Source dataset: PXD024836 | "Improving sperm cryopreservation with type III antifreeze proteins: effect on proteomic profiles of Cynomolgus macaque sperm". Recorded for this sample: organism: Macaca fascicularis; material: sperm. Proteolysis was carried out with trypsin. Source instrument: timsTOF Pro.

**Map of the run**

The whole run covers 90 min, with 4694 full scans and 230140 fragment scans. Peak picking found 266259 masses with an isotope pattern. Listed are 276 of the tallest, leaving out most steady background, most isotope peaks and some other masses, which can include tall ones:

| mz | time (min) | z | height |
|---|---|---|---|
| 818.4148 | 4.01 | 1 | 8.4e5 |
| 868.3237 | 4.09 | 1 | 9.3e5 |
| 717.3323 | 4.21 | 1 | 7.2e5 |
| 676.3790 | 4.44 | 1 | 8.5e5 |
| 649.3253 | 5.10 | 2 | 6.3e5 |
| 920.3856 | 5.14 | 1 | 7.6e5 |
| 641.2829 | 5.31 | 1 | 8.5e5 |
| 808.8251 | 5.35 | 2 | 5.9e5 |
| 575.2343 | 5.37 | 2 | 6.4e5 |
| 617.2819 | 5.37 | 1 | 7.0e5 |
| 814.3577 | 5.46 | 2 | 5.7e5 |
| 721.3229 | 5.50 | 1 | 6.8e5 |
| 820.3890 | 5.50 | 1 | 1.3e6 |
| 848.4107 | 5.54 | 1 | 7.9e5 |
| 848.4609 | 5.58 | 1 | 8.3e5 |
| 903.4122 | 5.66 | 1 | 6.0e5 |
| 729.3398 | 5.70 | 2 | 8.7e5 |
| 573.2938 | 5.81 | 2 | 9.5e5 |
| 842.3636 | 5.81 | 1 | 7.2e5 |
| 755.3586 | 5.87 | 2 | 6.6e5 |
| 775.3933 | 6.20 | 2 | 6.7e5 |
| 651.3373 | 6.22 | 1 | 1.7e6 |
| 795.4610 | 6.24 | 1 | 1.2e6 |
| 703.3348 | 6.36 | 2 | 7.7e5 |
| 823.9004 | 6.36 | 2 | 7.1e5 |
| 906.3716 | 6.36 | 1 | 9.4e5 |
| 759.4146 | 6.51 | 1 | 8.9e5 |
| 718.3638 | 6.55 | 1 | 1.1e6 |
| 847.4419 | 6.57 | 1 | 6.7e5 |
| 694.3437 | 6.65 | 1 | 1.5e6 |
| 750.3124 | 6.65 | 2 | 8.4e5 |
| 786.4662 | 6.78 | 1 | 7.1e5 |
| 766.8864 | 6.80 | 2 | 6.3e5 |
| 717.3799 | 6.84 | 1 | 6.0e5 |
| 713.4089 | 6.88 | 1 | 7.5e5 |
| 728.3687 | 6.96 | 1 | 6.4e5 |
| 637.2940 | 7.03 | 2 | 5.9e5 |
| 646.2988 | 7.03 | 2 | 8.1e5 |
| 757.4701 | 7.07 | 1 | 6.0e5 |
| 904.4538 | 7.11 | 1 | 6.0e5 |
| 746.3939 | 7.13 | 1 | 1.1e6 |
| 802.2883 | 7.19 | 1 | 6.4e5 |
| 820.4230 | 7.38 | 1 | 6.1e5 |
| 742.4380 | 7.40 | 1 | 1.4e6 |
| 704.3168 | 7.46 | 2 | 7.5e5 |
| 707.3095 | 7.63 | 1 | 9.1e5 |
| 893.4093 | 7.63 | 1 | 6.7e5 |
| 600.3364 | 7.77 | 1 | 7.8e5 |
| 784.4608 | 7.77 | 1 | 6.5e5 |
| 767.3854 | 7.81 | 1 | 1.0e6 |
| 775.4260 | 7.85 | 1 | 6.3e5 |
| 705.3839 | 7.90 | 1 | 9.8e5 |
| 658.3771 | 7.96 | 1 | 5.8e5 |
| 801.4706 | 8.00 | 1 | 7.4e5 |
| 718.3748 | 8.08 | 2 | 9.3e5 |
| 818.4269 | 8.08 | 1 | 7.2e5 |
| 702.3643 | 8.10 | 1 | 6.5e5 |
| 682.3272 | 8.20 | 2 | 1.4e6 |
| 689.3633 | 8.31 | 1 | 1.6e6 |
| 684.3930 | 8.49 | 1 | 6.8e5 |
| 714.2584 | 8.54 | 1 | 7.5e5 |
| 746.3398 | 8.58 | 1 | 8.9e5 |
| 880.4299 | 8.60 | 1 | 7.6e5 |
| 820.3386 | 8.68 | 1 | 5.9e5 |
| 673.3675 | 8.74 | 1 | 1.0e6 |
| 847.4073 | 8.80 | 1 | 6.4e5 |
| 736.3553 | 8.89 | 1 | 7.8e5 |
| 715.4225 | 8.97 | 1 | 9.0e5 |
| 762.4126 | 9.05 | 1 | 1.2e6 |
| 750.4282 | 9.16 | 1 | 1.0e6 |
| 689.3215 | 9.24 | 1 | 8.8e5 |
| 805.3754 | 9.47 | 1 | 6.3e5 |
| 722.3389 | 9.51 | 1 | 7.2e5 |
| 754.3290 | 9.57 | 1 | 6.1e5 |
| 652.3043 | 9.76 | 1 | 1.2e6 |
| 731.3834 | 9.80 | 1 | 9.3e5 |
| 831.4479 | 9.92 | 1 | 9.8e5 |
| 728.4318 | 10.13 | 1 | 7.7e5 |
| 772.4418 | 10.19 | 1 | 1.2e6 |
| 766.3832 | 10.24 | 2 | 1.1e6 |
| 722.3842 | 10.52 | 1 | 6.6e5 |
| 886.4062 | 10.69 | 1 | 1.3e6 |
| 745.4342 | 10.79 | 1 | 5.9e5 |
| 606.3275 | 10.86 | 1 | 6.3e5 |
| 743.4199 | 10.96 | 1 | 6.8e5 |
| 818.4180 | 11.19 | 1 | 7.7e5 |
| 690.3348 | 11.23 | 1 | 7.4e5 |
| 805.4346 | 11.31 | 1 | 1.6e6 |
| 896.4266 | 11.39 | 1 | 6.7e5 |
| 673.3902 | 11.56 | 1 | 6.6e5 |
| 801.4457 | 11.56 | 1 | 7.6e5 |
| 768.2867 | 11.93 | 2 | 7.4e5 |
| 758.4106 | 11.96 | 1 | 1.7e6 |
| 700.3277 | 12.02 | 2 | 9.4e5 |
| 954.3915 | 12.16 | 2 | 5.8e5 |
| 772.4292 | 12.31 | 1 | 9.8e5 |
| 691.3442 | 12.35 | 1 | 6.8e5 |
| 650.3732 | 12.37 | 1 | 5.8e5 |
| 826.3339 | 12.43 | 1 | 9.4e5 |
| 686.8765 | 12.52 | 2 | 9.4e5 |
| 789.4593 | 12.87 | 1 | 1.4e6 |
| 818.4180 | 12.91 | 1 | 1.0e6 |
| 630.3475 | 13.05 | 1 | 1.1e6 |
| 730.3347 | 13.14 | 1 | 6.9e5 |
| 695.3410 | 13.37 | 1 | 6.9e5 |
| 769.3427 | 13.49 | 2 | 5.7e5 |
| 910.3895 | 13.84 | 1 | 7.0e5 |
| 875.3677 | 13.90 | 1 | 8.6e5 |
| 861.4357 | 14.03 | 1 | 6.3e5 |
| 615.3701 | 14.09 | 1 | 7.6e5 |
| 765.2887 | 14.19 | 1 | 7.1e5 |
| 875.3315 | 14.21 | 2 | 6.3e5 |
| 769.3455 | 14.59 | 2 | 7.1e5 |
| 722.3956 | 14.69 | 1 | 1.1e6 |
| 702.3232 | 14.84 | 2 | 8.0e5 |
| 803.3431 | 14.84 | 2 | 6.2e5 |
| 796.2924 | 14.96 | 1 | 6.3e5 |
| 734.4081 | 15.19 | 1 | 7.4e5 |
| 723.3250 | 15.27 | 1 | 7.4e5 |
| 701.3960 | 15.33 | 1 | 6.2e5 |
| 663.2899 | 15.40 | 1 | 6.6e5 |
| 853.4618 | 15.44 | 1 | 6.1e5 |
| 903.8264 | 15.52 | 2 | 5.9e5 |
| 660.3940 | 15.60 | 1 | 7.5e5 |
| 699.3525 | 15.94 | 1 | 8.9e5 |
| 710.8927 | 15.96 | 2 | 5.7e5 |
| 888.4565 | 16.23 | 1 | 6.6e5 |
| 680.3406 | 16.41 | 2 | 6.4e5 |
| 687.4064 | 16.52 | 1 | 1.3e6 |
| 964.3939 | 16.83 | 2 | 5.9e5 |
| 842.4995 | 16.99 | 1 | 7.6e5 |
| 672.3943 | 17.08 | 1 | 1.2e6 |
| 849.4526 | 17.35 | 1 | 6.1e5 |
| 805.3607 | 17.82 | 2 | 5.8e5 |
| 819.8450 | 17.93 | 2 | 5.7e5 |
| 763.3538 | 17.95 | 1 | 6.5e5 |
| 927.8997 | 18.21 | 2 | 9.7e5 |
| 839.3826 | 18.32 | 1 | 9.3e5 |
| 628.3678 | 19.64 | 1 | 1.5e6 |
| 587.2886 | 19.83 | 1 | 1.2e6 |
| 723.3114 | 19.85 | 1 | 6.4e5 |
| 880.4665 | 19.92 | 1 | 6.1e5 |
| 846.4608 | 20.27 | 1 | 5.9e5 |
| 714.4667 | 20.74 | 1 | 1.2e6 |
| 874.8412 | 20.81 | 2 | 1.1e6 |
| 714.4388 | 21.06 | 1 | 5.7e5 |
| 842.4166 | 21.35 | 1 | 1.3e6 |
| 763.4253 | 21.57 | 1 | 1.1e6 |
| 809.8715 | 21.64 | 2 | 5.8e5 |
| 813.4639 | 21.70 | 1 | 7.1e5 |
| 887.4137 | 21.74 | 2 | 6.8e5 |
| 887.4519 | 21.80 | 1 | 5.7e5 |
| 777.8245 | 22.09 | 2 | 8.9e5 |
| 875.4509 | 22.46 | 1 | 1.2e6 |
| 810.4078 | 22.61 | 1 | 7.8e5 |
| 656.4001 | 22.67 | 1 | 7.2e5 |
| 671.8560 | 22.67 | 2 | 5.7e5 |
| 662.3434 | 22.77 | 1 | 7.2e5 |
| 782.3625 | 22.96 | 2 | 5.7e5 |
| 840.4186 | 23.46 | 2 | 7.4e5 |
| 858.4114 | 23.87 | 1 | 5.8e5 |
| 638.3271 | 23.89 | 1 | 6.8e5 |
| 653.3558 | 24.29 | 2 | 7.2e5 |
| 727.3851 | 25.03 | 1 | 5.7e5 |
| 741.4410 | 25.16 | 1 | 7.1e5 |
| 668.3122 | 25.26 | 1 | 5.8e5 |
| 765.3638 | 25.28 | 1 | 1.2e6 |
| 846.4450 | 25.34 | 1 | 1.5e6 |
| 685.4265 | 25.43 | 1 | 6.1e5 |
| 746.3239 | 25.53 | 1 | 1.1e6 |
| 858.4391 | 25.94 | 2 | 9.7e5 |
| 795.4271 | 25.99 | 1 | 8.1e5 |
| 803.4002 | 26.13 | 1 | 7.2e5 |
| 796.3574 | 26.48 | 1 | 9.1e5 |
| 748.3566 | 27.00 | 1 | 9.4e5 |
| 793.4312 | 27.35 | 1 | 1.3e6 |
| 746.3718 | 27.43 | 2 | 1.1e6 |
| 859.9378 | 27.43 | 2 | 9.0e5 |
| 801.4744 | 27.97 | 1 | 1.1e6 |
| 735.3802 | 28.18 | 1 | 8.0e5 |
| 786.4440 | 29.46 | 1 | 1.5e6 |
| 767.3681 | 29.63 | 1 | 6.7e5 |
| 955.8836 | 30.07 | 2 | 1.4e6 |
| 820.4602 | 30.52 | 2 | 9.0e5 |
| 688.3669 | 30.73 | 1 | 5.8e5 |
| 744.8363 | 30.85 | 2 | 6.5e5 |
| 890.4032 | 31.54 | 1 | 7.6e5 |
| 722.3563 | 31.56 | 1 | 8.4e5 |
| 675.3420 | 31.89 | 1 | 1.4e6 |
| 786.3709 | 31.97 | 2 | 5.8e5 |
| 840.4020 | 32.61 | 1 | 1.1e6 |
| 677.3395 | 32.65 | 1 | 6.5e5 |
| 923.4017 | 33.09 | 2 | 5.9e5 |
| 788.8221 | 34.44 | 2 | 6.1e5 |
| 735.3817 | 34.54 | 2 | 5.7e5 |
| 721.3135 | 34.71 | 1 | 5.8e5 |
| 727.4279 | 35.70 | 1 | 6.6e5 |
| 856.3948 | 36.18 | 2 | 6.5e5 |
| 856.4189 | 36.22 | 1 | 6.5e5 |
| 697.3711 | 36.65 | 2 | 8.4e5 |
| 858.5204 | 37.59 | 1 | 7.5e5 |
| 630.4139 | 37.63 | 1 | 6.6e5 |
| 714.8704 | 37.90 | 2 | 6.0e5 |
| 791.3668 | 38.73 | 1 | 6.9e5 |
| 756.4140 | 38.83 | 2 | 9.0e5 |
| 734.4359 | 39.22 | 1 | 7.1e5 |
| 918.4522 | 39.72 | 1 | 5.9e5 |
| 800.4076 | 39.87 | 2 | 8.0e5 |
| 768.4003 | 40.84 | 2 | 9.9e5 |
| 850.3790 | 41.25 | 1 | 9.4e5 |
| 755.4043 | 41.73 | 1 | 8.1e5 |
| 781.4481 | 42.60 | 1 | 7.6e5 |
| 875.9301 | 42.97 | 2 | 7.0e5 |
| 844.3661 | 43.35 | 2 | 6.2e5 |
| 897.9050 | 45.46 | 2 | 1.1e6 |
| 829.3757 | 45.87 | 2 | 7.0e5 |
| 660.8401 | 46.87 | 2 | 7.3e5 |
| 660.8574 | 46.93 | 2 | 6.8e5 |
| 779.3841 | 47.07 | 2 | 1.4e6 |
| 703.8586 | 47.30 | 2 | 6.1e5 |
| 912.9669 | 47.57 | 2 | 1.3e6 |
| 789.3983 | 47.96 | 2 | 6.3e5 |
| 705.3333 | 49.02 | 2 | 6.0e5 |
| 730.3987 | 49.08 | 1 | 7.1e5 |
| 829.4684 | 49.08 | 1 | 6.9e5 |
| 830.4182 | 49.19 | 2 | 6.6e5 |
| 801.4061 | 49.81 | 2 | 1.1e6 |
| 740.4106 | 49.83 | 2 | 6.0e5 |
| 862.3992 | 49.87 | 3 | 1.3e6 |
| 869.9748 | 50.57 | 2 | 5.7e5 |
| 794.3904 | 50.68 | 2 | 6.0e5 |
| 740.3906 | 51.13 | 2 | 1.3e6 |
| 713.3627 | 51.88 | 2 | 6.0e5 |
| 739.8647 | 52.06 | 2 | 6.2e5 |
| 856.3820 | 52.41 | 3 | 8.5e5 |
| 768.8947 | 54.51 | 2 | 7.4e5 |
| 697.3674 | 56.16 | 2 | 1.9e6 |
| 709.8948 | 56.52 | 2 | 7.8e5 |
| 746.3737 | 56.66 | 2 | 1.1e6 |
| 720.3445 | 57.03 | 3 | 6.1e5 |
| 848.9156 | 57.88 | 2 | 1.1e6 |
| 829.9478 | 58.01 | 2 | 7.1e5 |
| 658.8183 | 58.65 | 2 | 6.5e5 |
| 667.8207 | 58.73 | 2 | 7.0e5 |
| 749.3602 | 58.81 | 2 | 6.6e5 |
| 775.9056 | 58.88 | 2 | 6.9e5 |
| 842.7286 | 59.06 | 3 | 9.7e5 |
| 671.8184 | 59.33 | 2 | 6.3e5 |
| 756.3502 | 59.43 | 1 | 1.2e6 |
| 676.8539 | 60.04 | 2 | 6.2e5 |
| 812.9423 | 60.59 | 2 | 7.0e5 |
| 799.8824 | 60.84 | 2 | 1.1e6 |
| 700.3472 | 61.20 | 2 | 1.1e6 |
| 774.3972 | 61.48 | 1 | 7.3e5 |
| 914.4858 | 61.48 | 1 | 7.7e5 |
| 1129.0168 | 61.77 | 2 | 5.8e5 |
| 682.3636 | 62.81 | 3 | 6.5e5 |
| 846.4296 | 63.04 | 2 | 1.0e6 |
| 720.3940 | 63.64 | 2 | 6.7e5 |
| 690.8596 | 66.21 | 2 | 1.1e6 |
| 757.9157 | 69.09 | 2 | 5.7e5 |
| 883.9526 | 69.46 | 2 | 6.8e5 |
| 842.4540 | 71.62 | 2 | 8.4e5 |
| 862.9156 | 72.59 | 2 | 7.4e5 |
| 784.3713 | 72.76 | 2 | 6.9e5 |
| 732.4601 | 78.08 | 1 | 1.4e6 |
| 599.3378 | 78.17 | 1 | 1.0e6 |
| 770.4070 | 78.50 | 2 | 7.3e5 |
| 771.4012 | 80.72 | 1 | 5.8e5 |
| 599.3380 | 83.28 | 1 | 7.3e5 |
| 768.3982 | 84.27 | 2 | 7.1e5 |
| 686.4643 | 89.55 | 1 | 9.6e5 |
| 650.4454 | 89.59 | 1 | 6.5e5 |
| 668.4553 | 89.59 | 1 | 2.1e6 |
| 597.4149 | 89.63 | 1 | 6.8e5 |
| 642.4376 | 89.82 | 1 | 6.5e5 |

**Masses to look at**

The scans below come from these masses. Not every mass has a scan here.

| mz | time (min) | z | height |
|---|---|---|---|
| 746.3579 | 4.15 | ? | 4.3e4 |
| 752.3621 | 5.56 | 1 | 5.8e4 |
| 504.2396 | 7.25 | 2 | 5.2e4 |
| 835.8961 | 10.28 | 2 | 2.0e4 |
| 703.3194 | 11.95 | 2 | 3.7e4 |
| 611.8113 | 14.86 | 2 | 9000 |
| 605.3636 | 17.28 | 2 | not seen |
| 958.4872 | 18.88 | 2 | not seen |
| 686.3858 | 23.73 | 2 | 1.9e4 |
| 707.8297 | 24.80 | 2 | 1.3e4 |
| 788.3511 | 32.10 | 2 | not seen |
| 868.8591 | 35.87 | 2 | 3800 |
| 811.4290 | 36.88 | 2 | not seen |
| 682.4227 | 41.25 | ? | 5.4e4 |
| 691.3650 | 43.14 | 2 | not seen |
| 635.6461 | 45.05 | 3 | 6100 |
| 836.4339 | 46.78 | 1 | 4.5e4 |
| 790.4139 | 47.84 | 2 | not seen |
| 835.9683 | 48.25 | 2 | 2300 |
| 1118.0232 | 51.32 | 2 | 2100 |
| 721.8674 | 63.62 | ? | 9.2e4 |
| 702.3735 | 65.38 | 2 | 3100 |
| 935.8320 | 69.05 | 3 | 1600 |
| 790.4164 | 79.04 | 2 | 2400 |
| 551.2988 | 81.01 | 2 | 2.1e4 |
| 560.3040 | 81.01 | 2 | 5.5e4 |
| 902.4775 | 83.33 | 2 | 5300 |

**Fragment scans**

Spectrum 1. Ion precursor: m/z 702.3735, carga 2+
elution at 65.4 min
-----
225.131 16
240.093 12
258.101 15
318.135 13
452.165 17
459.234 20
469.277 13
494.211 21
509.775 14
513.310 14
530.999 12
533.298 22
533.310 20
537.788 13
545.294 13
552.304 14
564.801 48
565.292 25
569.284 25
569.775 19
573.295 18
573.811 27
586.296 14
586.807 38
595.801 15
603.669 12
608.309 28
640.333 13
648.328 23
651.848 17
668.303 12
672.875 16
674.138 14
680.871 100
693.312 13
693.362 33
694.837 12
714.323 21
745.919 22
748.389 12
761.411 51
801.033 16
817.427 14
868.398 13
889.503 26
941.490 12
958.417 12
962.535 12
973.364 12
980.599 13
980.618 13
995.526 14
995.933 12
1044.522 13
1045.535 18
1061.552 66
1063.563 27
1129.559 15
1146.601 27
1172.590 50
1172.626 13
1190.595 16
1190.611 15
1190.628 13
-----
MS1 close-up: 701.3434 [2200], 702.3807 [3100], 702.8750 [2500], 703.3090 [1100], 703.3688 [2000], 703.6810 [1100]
Sequence: no peptide assigned

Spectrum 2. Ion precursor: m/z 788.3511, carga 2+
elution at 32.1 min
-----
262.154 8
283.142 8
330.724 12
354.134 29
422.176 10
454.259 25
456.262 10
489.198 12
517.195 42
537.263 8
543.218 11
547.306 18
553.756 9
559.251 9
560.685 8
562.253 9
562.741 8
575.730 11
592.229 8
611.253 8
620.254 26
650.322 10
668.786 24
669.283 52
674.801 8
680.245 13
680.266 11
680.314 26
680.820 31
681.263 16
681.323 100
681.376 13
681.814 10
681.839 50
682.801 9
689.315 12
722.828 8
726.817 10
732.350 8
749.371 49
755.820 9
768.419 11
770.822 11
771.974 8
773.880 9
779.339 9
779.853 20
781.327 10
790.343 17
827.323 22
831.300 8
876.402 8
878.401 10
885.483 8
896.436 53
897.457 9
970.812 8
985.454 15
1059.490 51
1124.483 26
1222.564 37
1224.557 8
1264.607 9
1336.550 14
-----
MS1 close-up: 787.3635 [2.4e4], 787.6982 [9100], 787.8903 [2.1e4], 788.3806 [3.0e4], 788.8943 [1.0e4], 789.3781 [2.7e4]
Sequence: TDHYYFSDLTTGR, 90%
Peak identities: 547.306 y5 | 749.371 y7 | 896.436 y8 | 1059.490 y9 | 1222.564 y10 | 680.314 y11++ | 354.134 b3 | 517.195 b4 | 680.266 b5 | 827.323 b6 | 732.350 y7-NH3 | 1124.483 b9-H2O | 562.741 b9-H2O++ | 779.339 prec-H2O++ | 779.853 prec-NH3++ | 611.253 int(HYYF) | 680.820 y11++ isotope

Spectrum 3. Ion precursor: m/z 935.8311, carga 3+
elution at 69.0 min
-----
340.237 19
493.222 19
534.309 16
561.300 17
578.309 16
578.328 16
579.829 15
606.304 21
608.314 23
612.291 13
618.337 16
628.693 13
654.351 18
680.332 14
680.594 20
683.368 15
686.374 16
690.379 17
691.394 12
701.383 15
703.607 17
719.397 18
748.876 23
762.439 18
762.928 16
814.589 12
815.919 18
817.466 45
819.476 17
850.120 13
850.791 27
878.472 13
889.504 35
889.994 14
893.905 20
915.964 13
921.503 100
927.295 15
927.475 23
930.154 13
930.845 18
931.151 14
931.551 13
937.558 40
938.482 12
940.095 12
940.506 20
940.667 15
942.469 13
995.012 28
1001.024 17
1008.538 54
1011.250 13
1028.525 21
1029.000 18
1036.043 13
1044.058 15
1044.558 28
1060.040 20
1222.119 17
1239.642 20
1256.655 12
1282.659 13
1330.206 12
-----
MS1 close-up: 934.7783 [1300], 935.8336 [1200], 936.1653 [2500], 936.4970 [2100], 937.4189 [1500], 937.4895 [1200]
Sequence: LTLYDIAHTPGVAADLSHIETRANVK, 90%
Peak identities: 817.466 y7 | 534.309 y9++ | 1008.538 y19++ | 1044.058 y20++ | 1239.642 y23++ | 606.304 b5 | 719.397 b6 | 927.475 b8 | 1028.525 b9 | 938.482 b18++ | 995.012 b19++ | 1330.206 b25++ | 683.368 y12-NH3++ | 701.383 b6-H2O | 930.154 prec-NH3+++ | 1044.558 y20++ isotope

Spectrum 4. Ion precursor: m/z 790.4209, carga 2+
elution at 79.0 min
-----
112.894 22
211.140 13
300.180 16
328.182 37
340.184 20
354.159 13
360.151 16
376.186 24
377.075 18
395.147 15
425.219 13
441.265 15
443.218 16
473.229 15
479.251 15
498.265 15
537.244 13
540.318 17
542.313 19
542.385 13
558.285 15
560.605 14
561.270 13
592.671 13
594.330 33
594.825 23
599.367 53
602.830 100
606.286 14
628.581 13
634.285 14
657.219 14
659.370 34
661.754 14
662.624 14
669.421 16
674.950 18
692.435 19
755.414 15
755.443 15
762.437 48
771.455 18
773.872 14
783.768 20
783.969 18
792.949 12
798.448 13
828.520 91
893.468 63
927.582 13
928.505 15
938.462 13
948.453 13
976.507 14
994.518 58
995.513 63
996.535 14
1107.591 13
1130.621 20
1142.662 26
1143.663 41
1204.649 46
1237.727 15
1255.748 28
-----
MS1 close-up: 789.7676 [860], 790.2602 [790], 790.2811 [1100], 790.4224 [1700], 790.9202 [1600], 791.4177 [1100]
Sequence: FDLPITMYPELLK, 50%; FDLPITMYPELIK, 50%
Peak identities for the leading candidate: 599.367 y5 | 762.437 y6 | 893.468 y7 | 994.518 y8 | 1107.591 y9 | 1204.649 y10 | 602.830 y10++ | 659.370 y11++ | 376.186 b3 | 473.229 b4 | 976.507 y8-H2O | 340.184 int(PEL) | 606.286 int(PITMY) | 995.513 y8 isotope

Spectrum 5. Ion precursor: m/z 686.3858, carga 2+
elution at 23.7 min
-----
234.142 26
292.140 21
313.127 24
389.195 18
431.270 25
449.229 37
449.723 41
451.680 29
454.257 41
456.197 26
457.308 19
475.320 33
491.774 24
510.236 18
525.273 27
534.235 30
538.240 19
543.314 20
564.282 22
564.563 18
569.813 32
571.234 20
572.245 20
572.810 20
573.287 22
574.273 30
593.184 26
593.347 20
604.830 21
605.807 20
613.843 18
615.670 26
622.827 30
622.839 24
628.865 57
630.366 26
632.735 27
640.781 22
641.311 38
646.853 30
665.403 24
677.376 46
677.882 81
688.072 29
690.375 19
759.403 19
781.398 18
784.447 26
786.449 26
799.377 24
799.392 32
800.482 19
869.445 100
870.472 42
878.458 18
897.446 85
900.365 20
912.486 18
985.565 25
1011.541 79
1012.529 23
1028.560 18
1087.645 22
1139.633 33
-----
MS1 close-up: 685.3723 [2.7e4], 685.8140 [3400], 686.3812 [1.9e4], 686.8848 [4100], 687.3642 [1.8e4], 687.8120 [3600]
Sequence: not identified

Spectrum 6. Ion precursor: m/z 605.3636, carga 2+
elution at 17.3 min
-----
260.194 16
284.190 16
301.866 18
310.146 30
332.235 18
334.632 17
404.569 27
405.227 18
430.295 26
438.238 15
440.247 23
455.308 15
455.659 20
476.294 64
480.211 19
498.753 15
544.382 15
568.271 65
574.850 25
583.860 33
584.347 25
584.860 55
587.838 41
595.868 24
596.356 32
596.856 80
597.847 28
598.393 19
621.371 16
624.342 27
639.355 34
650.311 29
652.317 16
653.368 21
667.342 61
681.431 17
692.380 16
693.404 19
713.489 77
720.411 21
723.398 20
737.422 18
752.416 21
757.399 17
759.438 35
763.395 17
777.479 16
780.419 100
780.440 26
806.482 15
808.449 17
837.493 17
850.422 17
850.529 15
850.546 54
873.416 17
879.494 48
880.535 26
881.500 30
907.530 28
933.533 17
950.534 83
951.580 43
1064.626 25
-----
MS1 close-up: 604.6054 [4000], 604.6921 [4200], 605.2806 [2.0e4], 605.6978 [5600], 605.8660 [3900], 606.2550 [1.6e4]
Sequence: SK(+43.01)THAVLVALK, 80%; (+43.01)-SKTHAVLVALK, 5%; another sequence or form, 15%
Peak identities for the leading candidate: 260.194 y2 | 430.295 y4 | 713.489 y7 | 850.546 y8 | 951.580 y9 | 476.294 y9++ | 568.271 b5 | 667.342 b6 | 780.440 b7 | 879.494 b8 | 440.247 b8++ | 950.534 b9 | 480.211 b4-NH3 | 650.311 b6-NH3 | 763.395 b7-NH3 | 933.533 b9-NH3 | 639.355 a6 | 596.356 prec-H2O++ | 596.856 prec-NH3++ | 310.146 int(THA)

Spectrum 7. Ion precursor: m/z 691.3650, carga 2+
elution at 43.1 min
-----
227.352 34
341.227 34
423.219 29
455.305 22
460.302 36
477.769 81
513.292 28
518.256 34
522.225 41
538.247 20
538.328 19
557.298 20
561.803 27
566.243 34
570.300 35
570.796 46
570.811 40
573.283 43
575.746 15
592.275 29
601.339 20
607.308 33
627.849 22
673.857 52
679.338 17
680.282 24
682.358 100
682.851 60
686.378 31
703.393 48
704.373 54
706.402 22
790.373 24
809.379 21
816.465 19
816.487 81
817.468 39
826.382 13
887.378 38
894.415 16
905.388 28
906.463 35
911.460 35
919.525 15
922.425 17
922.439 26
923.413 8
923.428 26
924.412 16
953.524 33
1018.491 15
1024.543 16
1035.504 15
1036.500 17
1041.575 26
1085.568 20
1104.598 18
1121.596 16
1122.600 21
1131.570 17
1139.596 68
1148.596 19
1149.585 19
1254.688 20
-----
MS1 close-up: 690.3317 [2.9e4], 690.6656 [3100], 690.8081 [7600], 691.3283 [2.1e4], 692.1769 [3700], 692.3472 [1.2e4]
Sequence: ELDAHLENLLSK, 99%
Peak identities: 460.302 y4 | 703.393 y6 | 816.487 y7 | 953.524 y8 | 1139.596 y10 | 570.300 y10++ | 566.243 b5 | 679.338 b6 | 922.425 b8 | 1035.504 b9 | 518.256 b9++ | 1148.596 b10 | 686.378 y6-NH3 | 1121.596 y10-H2O | 790.373 b7-H2O | 905.388 b8-NH3 | 1018.491 b9-NH3 | 1131.570 b10-NH3 | 682.358 prec-H2O++ | 682.851 prec-NH3++ | 1036.500 b9 isotope | 1122.600 y10-H2O isotope

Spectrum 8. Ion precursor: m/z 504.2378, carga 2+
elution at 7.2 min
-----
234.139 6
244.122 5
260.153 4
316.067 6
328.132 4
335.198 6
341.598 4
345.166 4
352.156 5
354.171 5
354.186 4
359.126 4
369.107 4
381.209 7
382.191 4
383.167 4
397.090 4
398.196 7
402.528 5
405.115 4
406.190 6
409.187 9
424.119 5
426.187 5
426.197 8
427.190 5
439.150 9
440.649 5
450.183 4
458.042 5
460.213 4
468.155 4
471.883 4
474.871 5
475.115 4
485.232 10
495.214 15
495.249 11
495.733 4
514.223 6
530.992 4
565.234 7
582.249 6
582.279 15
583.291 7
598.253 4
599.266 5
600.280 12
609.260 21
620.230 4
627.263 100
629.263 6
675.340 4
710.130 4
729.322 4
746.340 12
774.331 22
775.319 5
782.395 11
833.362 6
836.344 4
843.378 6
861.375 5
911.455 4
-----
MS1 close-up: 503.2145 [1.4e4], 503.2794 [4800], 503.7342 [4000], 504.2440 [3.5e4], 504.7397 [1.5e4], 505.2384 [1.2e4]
Sequence: QD(-18.01)TVSNFSK, 80%; QDT(-18.01)VSNFSK, 5%
Peak identities for the leading candidate: 234.139 y2 | 381.209 y3 | 495.249 y4 | 582.279 y5 | 782.395 y7 | 426.197 b4 | 627.263 b6 | 774.331 b7 | 861.375 b8 | 495.214 b5-H2O | 609.260 b6-H2O | 398.196 a4 | 599.266 a6 | 746.340 a7

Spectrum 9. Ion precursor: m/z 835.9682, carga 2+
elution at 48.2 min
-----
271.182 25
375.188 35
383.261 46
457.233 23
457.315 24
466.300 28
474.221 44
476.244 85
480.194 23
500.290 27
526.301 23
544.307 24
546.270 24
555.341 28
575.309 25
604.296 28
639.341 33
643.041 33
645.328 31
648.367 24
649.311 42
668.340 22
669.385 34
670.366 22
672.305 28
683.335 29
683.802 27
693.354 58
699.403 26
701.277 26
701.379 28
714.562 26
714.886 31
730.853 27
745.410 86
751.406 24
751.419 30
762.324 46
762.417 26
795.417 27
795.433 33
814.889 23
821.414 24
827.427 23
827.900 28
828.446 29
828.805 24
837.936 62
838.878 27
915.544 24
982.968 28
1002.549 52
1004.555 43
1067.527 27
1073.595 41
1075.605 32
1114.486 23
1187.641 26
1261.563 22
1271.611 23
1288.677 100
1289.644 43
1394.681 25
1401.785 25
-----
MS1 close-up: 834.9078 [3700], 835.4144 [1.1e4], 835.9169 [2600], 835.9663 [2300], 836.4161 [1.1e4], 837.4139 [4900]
Sequence: VAVITGGASGLGLVTAER, 99%
Peak identities: 476.244 y4 | 575.309 y5 | 745.410 y7 | 915.544 y9 | 1002.549 y10 | 1073.595 y11 | 1187.641 y13 | 1288.677 y14 | 1401.785 y15 | 701.379 y15++ | 383.261 b4 | 669.385 b8 | 466.300 b5-H2O | 795.433 b10-H2O

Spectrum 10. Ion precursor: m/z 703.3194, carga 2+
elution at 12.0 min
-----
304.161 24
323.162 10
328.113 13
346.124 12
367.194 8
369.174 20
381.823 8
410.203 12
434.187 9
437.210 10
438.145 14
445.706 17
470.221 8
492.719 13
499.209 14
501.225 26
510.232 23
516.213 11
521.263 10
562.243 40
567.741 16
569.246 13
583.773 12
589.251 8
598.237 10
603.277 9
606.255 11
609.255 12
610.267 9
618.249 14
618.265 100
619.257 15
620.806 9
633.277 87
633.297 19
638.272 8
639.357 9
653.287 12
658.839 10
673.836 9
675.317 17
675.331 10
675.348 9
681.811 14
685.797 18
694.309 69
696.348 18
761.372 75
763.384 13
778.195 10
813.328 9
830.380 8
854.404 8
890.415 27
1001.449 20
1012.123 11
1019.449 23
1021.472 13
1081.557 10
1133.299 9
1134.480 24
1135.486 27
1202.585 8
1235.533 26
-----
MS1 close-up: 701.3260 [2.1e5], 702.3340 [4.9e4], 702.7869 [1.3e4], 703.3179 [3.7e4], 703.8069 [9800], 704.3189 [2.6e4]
Sequence: GLTDEEKAEEER, 99%
Peak identities: 304.161 y2 | 562.243 y4 | 633.277 y5 | 761.372 y6 | 890.415 y7 | 445.706 y7++ | 1019.449 y8 | 510.232 y8++ | 1134.480 y9 | 567.741 y9++ | 1235.533 y10 | 618.265 y10++ | 1001.449 y8-H2O | 501.225 y8-H2O++ | 609.255 y10-H2O++ | 369.174 b4-H2O | 694.309 prec-H2O++ | 328.113 int(TDE-H2O) | 346.124 int(TDE) | 1135.486 y9 isotope

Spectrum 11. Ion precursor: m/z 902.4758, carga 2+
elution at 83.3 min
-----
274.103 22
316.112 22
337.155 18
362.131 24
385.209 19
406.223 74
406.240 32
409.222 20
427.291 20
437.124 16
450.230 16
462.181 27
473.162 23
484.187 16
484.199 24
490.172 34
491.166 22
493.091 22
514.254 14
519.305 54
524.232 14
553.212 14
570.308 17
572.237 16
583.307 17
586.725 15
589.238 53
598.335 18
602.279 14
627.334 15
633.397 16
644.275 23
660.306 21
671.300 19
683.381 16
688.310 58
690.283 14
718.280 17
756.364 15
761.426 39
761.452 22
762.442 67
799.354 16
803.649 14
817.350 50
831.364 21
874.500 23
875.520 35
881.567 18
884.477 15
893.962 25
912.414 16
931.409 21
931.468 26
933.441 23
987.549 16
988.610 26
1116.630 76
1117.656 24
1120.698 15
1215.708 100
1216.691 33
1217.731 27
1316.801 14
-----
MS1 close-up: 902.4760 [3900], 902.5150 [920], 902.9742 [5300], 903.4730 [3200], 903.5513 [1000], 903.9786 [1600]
Sequence: SSEGEVVELIEIISTAK, 90%
Peak identities: 406.223 y4 | 519.305 y5 | 761.452 y7 | 874.500 y8 | 1116.630 y10 | 1215.708 y11 | 490.172 b5 | 589.238 b6 | 688.310 b7 | 817.350 b8 | 799.354 b8-H2O | 912.414 b9-H2O | 462.181 a5 | 893.962 prec-NH3++ | 316.112 int(EGE)

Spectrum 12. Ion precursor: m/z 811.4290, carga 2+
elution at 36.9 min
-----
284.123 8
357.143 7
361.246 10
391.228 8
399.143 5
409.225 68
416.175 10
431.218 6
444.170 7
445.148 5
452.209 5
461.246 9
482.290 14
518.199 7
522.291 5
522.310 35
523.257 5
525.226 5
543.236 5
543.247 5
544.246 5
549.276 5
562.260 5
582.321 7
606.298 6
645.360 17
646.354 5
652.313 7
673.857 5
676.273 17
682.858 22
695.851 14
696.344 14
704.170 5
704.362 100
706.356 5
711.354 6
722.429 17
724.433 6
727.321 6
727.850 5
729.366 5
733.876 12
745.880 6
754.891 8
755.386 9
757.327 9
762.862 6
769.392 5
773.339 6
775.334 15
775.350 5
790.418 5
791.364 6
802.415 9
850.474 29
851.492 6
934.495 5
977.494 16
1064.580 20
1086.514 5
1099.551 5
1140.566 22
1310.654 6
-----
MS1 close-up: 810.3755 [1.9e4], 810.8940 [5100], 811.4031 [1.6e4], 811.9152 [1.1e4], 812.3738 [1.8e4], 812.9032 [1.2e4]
Sequence: LTPVAYGC(+57.02)K(+43.01)VETIK, 70%; LTPVAYGC(+57.02)KVETIK(+43.01), 10%; another sequence or form, 20%
Peak identities for the leading candidate: 361.246 y3 | 977.494 y8 | 1140.566 y9 | 606.298 y10++ | 1310.654 y11 | 704.362 y12++ | 754.891 y13++ | 482.290 b5 | 645.360 b6 | 562.260 y9-NH3++ | 695.851 y12-NH3++ | 745.880 y13-H2O++ | 729.366 b13-H2O++ | 802.415 prec-H2O++

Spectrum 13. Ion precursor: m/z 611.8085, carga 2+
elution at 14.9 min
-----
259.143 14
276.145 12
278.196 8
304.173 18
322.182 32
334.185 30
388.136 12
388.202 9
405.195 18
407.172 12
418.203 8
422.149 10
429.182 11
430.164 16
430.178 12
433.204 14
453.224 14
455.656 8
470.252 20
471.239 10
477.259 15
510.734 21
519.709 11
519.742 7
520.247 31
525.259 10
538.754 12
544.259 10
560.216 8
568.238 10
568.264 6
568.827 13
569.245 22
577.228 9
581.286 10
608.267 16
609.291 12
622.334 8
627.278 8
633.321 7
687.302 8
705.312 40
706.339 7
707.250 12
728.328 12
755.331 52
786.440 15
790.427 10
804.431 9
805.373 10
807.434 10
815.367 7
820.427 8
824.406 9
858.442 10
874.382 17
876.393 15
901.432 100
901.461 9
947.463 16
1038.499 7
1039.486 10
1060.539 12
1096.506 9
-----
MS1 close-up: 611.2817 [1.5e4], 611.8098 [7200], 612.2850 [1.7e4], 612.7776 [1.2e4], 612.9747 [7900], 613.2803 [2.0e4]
Sequence: ALHPVHYEEK, 99%
Peak identities: 405.195 y3 | 568.264 y4 | 705.312 y5 | 901.432 y7 | 1038.499 y8 | 519.742 y8++ | 322.182 b3 | 947.463 b8 | 538.754 b9++ | 687.302 y5-H2O | 510.734 y8-H2O++ | 304.173 b3-H2O | 334.185 int(HPV) | 422.149 int(YEE) | 430.164 int(HYE) | 471.239 int(HPVH) | 755.331 int(PVHYEE)

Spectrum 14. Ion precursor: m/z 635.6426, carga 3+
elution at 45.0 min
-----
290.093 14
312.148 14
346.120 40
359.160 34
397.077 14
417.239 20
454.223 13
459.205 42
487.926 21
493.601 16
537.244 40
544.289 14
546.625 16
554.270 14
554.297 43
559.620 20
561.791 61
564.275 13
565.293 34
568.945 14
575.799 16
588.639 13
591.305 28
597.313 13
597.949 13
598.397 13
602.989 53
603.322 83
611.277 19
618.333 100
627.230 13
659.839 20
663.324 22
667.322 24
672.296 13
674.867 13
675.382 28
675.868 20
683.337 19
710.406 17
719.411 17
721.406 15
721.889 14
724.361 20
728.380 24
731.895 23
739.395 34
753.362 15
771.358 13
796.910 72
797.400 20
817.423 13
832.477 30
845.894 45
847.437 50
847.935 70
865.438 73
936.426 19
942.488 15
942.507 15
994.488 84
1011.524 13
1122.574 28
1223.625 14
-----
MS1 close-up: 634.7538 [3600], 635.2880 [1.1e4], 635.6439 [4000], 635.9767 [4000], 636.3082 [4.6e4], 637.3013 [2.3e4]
Sequence: LTDEIIKEIS(+79.97)EHEIR, 98%
Peak identities: 417.239 y3 | 554.297 y4 | 683.337 y5 | 667.322 y10++ | 845.894 y13++ | 597.949 y14+++ | 459.205 b4 | 942.507 b8 | 865.438 y7-H3PO4 | 994.488 y8-H3PO4 | 1122.574 y9-H3PO4 | 561.791 y9-H3PO4++ | 618.333 y10-H3PO4++ | 674.867 y11-H3PO4++ | 739.395 y12-H3PO4++ | 796.910 y13-H3PO4++ | 847.437 y14-H3PO4++ | 312.148 b3-H2O | 554.270 b5-H2O | 602.989 prec-H3PO4+++ | 346.120 int(TDE) | 603.322 prec-H3PO4+++ isotope | 847.935 y14-H3PO4++ isotope

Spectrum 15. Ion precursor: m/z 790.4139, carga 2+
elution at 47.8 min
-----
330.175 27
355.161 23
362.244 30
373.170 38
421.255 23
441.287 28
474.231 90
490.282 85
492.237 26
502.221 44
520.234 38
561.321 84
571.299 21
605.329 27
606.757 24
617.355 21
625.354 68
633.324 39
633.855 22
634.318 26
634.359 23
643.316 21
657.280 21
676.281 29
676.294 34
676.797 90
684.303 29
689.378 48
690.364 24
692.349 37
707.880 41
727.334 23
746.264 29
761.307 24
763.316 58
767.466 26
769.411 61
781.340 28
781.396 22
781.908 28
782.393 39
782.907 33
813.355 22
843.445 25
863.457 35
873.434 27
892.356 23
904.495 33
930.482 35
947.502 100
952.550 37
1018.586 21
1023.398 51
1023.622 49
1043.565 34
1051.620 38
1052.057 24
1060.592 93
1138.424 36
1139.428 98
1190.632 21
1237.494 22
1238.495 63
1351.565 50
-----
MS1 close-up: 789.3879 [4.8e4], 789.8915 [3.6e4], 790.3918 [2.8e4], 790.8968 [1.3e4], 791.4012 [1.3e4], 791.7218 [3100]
Sequence: GDLSFLSK(+43.01)QAETIK, 40%; another sequence or form, 60%
Peak identities: 490.282 y4 | 561.321 y5 | 689.378 y6 | 947.502 y8 | 1060.592 y9 | 373.170 b4 | 520.234 b5 | 633.324 b6 | 843.445 y7-NH3 | 930.482 y8-NH3 | 1043.565 y9-NH3 | 1190.632 y10-NH3 | 355.161 b4-H2O | 502.221 b5-H2O | 873.434 b8-H2O | 605.329 a6 | 781.396 prec-H2O++ | 781.908 prec-NH3++

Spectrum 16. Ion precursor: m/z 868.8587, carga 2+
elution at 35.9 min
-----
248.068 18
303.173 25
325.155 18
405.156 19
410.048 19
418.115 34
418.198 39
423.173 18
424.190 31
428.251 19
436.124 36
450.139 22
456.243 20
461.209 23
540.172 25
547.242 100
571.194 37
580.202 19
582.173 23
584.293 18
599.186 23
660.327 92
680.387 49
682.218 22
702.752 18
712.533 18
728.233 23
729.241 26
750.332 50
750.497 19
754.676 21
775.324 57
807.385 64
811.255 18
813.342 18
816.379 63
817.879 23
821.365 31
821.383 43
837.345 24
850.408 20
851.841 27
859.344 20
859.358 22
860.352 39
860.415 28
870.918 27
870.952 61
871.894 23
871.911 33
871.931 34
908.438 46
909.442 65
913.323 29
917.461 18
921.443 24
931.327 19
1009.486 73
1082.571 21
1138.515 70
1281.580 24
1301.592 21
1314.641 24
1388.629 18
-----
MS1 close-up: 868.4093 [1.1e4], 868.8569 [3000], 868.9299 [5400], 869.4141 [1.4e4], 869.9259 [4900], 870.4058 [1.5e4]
Sequence: MGC(+57.02)SYETTFLEDQR, 99%
Peak identities: 303.173 y2 | 418.198 y3 | 547.242 y4 | 660.327 y5 | 807.385 y6 | 908.438 y7 | 1009.486 y8 | 1138.515 y9 | 1301.592 y10 | 1388.629 y11 | 436.124 b4 | 599.186 b5 | 728.233 b6 | 418.115 b4-H2O | 811.255 b7-H2O | 571.194 a5 | 860.352 prec-NH3++ | 540.172 int(C(+57.02)SYE)

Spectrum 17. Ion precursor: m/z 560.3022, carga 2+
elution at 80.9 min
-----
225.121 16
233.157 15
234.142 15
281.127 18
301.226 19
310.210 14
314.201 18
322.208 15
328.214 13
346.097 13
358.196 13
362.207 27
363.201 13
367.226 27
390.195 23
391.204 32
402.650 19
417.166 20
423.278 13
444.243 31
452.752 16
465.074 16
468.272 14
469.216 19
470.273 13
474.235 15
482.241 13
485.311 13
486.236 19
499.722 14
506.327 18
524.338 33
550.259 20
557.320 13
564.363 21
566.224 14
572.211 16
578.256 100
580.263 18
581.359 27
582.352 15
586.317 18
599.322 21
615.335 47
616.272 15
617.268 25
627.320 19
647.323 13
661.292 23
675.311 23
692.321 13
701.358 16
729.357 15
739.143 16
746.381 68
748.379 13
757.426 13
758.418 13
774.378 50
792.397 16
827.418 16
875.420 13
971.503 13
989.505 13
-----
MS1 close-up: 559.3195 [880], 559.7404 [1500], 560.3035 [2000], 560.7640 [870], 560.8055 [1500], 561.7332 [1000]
Sequence: IFEMGPVLTL, 45%; IFEMGPVITL, 45%
Peak identities for the leading candidate: 390.195 b3 | 578.256 b5 | 675.311 b6 | 774.378 b7 | 524.338 y5-H2O | 581.359 y6-H2O | 362.207 a3 | 647.323 a6

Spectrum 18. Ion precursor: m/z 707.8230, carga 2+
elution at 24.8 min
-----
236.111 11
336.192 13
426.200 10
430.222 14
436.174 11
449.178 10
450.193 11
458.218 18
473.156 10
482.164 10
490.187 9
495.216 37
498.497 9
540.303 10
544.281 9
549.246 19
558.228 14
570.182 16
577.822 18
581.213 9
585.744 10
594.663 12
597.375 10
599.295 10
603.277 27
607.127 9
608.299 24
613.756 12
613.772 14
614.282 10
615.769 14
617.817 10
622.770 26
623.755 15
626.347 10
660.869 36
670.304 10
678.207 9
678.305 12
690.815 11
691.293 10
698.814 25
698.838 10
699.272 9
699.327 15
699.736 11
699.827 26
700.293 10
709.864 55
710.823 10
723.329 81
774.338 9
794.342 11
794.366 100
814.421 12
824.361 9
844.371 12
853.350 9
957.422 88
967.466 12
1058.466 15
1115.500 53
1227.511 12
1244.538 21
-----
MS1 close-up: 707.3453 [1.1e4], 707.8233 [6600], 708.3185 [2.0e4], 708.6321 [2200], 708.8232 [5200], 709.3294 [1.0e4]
Sequence: GIEGTYADLC(+57.02)TSK, 99%
Peak identities: 495.216 y4 | 608.299 y5 | 723.329 y6 | 794.366 y7 | 957.422 y8 | 1058.466 y9 | 1115.500 y10 | 1244.538 y11 | 622.770 y11++ | 458.218 b5 | 549.246 y10-H2O++ | 1227.511 y11-NH3 | 613.772 y11-H2O++ | 670.304 y12-H2O++ | 603.277 b6-H2O | 430.222 a5 | 698.814 prec-H2O++

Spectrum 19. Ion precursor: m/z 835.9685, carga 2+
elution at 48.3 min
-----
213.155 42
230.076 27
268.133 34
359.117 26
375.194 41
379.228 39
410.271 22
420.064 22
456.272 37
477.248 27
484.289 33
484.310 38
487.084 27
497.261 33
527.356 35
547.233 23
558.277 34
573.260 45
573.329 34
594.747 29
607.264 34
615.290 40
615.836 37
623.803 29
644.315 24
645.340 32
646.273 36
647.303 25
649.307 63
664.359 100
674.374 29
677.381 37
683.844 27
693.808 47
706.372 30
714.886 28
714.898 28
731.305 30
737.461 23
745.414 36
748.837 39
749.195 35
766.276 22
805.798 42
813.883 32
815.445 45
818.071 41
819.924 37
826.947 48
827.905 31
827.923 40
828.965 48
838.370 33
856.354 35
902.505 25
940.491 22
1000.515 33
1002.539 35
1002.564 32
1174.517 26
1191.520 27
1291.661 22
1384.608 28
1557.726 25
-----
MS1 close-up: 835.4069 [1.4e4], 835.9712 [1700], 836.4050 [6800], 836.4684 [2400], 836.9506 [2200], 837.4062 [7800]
Sequence: VAVITGGASGLGLVTAER, 35%; another sequence or form, 65%
Peak identities: 375.194 y3 | 745.414 y7 | 1002.564 y10 | 484.310 b5 | 558.277 y5-NH3

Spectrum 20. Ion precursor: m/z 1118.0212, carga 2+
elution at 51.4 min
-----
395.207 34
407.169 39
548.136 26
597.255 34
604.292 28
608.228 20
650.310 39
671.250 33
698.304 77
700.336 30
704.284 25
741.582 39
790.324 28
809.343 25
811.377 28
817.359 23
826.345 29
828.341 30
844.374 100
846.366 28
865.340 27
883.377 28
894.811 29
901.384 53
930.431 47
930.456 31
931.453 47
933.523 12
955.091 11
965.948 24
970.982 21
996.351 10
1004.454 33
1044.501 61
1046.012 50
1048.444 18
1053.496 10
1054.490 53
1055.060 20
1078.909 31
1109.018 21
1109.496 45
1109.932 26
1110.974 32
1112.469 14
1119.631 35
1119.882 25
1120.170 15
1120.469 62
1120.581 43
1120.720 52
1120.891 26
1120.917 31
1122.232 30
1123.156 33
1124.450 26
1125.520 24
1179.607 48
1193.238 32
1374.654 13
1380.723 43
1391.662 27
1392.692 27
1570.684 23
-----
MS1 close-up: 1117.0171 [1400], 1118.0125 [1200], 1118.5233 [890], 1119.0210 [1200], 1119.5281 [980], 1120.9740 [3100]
Sequence: SNSSPEELGPLANQLTSDYGR, 90%
Peak identities: 395.207 y3 | 597.255 y5 | 698.304 y6 | 811.377 y7 | 1053.496 y9 | 1391.662 y13 | 930.456 y17++ | 844.374 b8 | 901.384 b9 | 1374.654 y13-NH3 | 826.345 b8-H2O | 883.377 b9-H2O | 1109.018 prec-H2O++ | 1109.496 prec-NH3++

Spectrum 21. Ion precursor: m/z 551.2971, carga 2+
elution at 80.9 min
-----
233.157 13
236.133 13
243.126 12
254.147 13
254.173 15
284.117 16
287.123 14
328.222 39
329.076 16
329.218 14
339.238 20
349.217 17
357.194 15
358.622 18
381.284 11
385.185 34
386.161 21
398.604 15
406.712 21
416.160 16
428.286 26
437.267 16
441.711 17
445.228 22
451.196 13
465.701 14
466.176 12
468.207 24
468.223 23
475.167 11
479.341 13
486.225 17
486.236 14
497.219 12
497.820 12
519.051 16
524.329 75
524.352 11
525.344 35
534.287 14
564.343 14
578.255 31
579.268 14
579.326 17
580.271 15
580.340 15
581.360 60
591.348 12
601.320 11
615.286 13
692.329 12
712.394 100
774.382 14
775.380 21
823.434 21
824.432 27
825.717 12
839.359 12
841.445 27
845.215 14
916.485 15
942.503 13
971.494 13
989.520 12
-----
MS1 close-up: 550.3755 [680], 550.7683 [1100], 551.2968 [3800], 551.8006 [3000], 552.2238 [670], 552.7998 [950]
Sequence: IFEMGPVLT(-18.01)L, 45%; IFEMGPVIT(-18.01)L, 45%; another sequence or form, 10%
Peak identities for the leading candidate: 328.222 y3 | 524.352 y5 | 581.360 y6 | 712.394 y7 | 841.445 y8 | 578.255 b5 | 774.382 b7 | 823.434 y8-H2O | 254.147 int(GPV)

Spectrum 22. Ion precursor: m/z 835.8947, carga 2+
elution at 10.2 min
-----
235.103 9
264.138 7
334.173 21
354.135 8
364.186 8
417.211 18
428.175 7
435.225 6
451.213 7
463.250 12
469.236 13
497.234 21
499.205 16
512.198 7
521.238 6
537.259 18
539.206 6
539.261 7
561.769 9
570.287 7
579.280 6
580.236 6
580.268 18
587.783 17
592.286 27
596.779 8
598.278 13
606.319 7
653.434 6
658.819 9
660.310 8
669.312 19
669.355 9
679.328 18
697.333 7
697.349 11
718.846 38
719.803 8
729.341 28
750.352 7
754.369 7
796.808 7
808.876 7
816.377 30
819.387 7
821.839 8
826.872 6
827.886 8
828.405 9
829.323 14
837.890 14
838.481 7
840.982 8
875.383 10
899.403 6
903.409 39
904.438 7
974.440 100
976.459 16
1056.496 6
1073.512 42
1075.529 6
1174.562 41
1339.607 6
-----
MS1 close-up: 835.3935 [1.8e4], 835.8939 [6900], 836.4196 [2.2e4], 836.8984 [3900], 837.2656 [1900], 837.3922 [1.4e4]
Sequence: YAVYTVASSHEQSTK, 99%
Peak identities: 463.250 y4 | 592.286 y5 | 729.341 y6 | 816.377 y7 | 903.409 y8 | 974.440 y9 | 1073.512 y10 | 537.259 y10++ | 1174.562 y11 | 587.783 y11++ | 669.312 y12++ | 718.846 y13++ | 754.369 y14++ | 235.103 b2 | 334.173 b3 | 497.234 b4 | 598.278 b5 | 697.349 b6 | 1056.496 y10-NH3 | 660.310 y12-H2O++ | 580.268 b5-H2O | 570.287 a5 | 669.355 a6 | 354.135 int(SHE) | 364.186 int(VYT)

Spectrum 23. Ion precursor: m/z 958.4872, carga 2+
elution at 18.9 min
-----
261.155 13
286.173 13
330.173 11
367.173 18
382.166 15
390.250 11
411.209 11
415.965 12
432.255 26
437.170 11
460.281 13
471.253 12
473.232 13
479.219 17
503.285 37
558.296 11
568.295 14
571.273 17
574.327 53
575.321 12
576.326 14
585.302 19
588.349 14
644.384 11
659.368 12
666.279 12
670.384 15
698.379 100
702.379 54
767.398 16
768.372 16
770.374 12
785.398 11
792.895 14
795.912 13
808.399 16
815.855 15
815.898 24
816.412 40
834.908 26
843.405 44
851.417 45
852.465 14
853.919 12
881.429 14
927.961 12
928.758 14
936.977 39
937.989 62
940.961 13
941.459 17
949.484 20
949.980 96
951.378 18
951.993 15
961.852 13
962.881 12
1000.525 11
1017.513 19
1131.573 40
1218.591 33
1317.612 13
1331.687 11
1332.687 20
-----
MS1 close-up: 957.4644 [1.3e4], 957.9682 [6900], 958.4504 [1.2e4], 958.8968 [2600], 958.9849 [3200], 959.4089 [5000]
Sequence: TIAQGNLSNTDVQAAK(+43.01)NK, 90%
Peak identities: 261.155 y2 | 432.255 y3 | 503.285 y4 | 574.327 y5 | 702.379 y6 | 1017.513 y9 | 1131.573 y10 | 1218.591 y11 | 1331.687 y12 | 815.898 y15++ | 851.417 y16++ | 286.173 b3 | 471.253 b5 | 585.302 b6 | 698.379 b7 | 785.398 b8 | 1000.525 b10 | 767.398 b8-H2O | 768.372 b8-NH3 | 881.429 b9-H2O | 670.384 a7 | 949.484 prec-H2O++ | 949.980 prec-NH3++

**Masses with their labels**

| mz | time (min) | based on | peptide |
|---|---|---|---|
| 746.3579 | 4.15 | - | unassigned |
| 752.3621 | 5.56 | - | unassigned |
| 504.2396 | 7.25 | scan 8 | QD(-18.01)TVSNFSK (site uncertain) |
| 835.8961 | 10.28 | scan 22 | YAVYTVASSHEQSTK |
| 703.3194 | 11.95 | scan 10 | GLTDEEKAEEER |
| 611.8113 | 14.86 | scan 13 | ALHPVHYEEK |
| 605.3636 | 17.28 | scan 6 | SK(+43.01)THAVLVALK (site uncertain) |
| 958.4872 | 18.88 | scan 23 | TIAQGNLSNTDVQAAK(+43.01)NK |
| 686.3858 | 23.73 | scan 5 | unassigned |
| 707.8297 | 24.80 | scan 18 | GIEGTYADLC(+57.02)TSK |
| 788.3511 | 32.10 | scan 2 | TDHYYFSDLTTGR |
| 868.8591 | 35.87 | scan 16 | MGC(+57.02)SYETTFLEDQR |
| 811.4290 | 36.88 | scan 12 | LTPVAYGC(+57.02)K(+43.01)VETIK (uncertain) |
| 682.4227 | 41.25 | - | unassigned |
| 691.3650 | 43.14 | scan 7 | ELDAHLENLLSK |
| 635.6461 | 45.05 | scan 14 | LTDEIIKEIS(+79.97)EHEIR |
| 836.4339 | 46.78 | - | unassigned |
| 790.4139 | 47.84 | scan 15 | GDLSFLSK(+43.01)QAETIK (only a guess) |
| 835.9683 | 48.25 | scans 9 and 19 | VAVITGGASGLGLVTAER |
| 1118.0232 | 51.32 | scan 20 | SNSSPEELGPLANQLTSDYGR |
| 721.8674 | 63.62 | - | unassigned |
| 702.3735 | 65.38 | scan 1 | unassigned |
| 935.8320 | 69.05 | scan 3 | LTLYDIAHTPGVAADLSHIETRANVK |
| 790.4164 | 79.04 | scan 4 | FDLPITMYPELLK (I or L uncertain) |
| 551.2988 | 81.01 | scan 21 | IFEMGPVLT(-18.01)L (I or L uncertain) |
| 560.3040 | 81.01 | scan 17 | IFEMGPVLTL (I or L uncertain) |
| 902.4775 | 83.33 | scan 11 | SSEGEVVELIEIISTAK |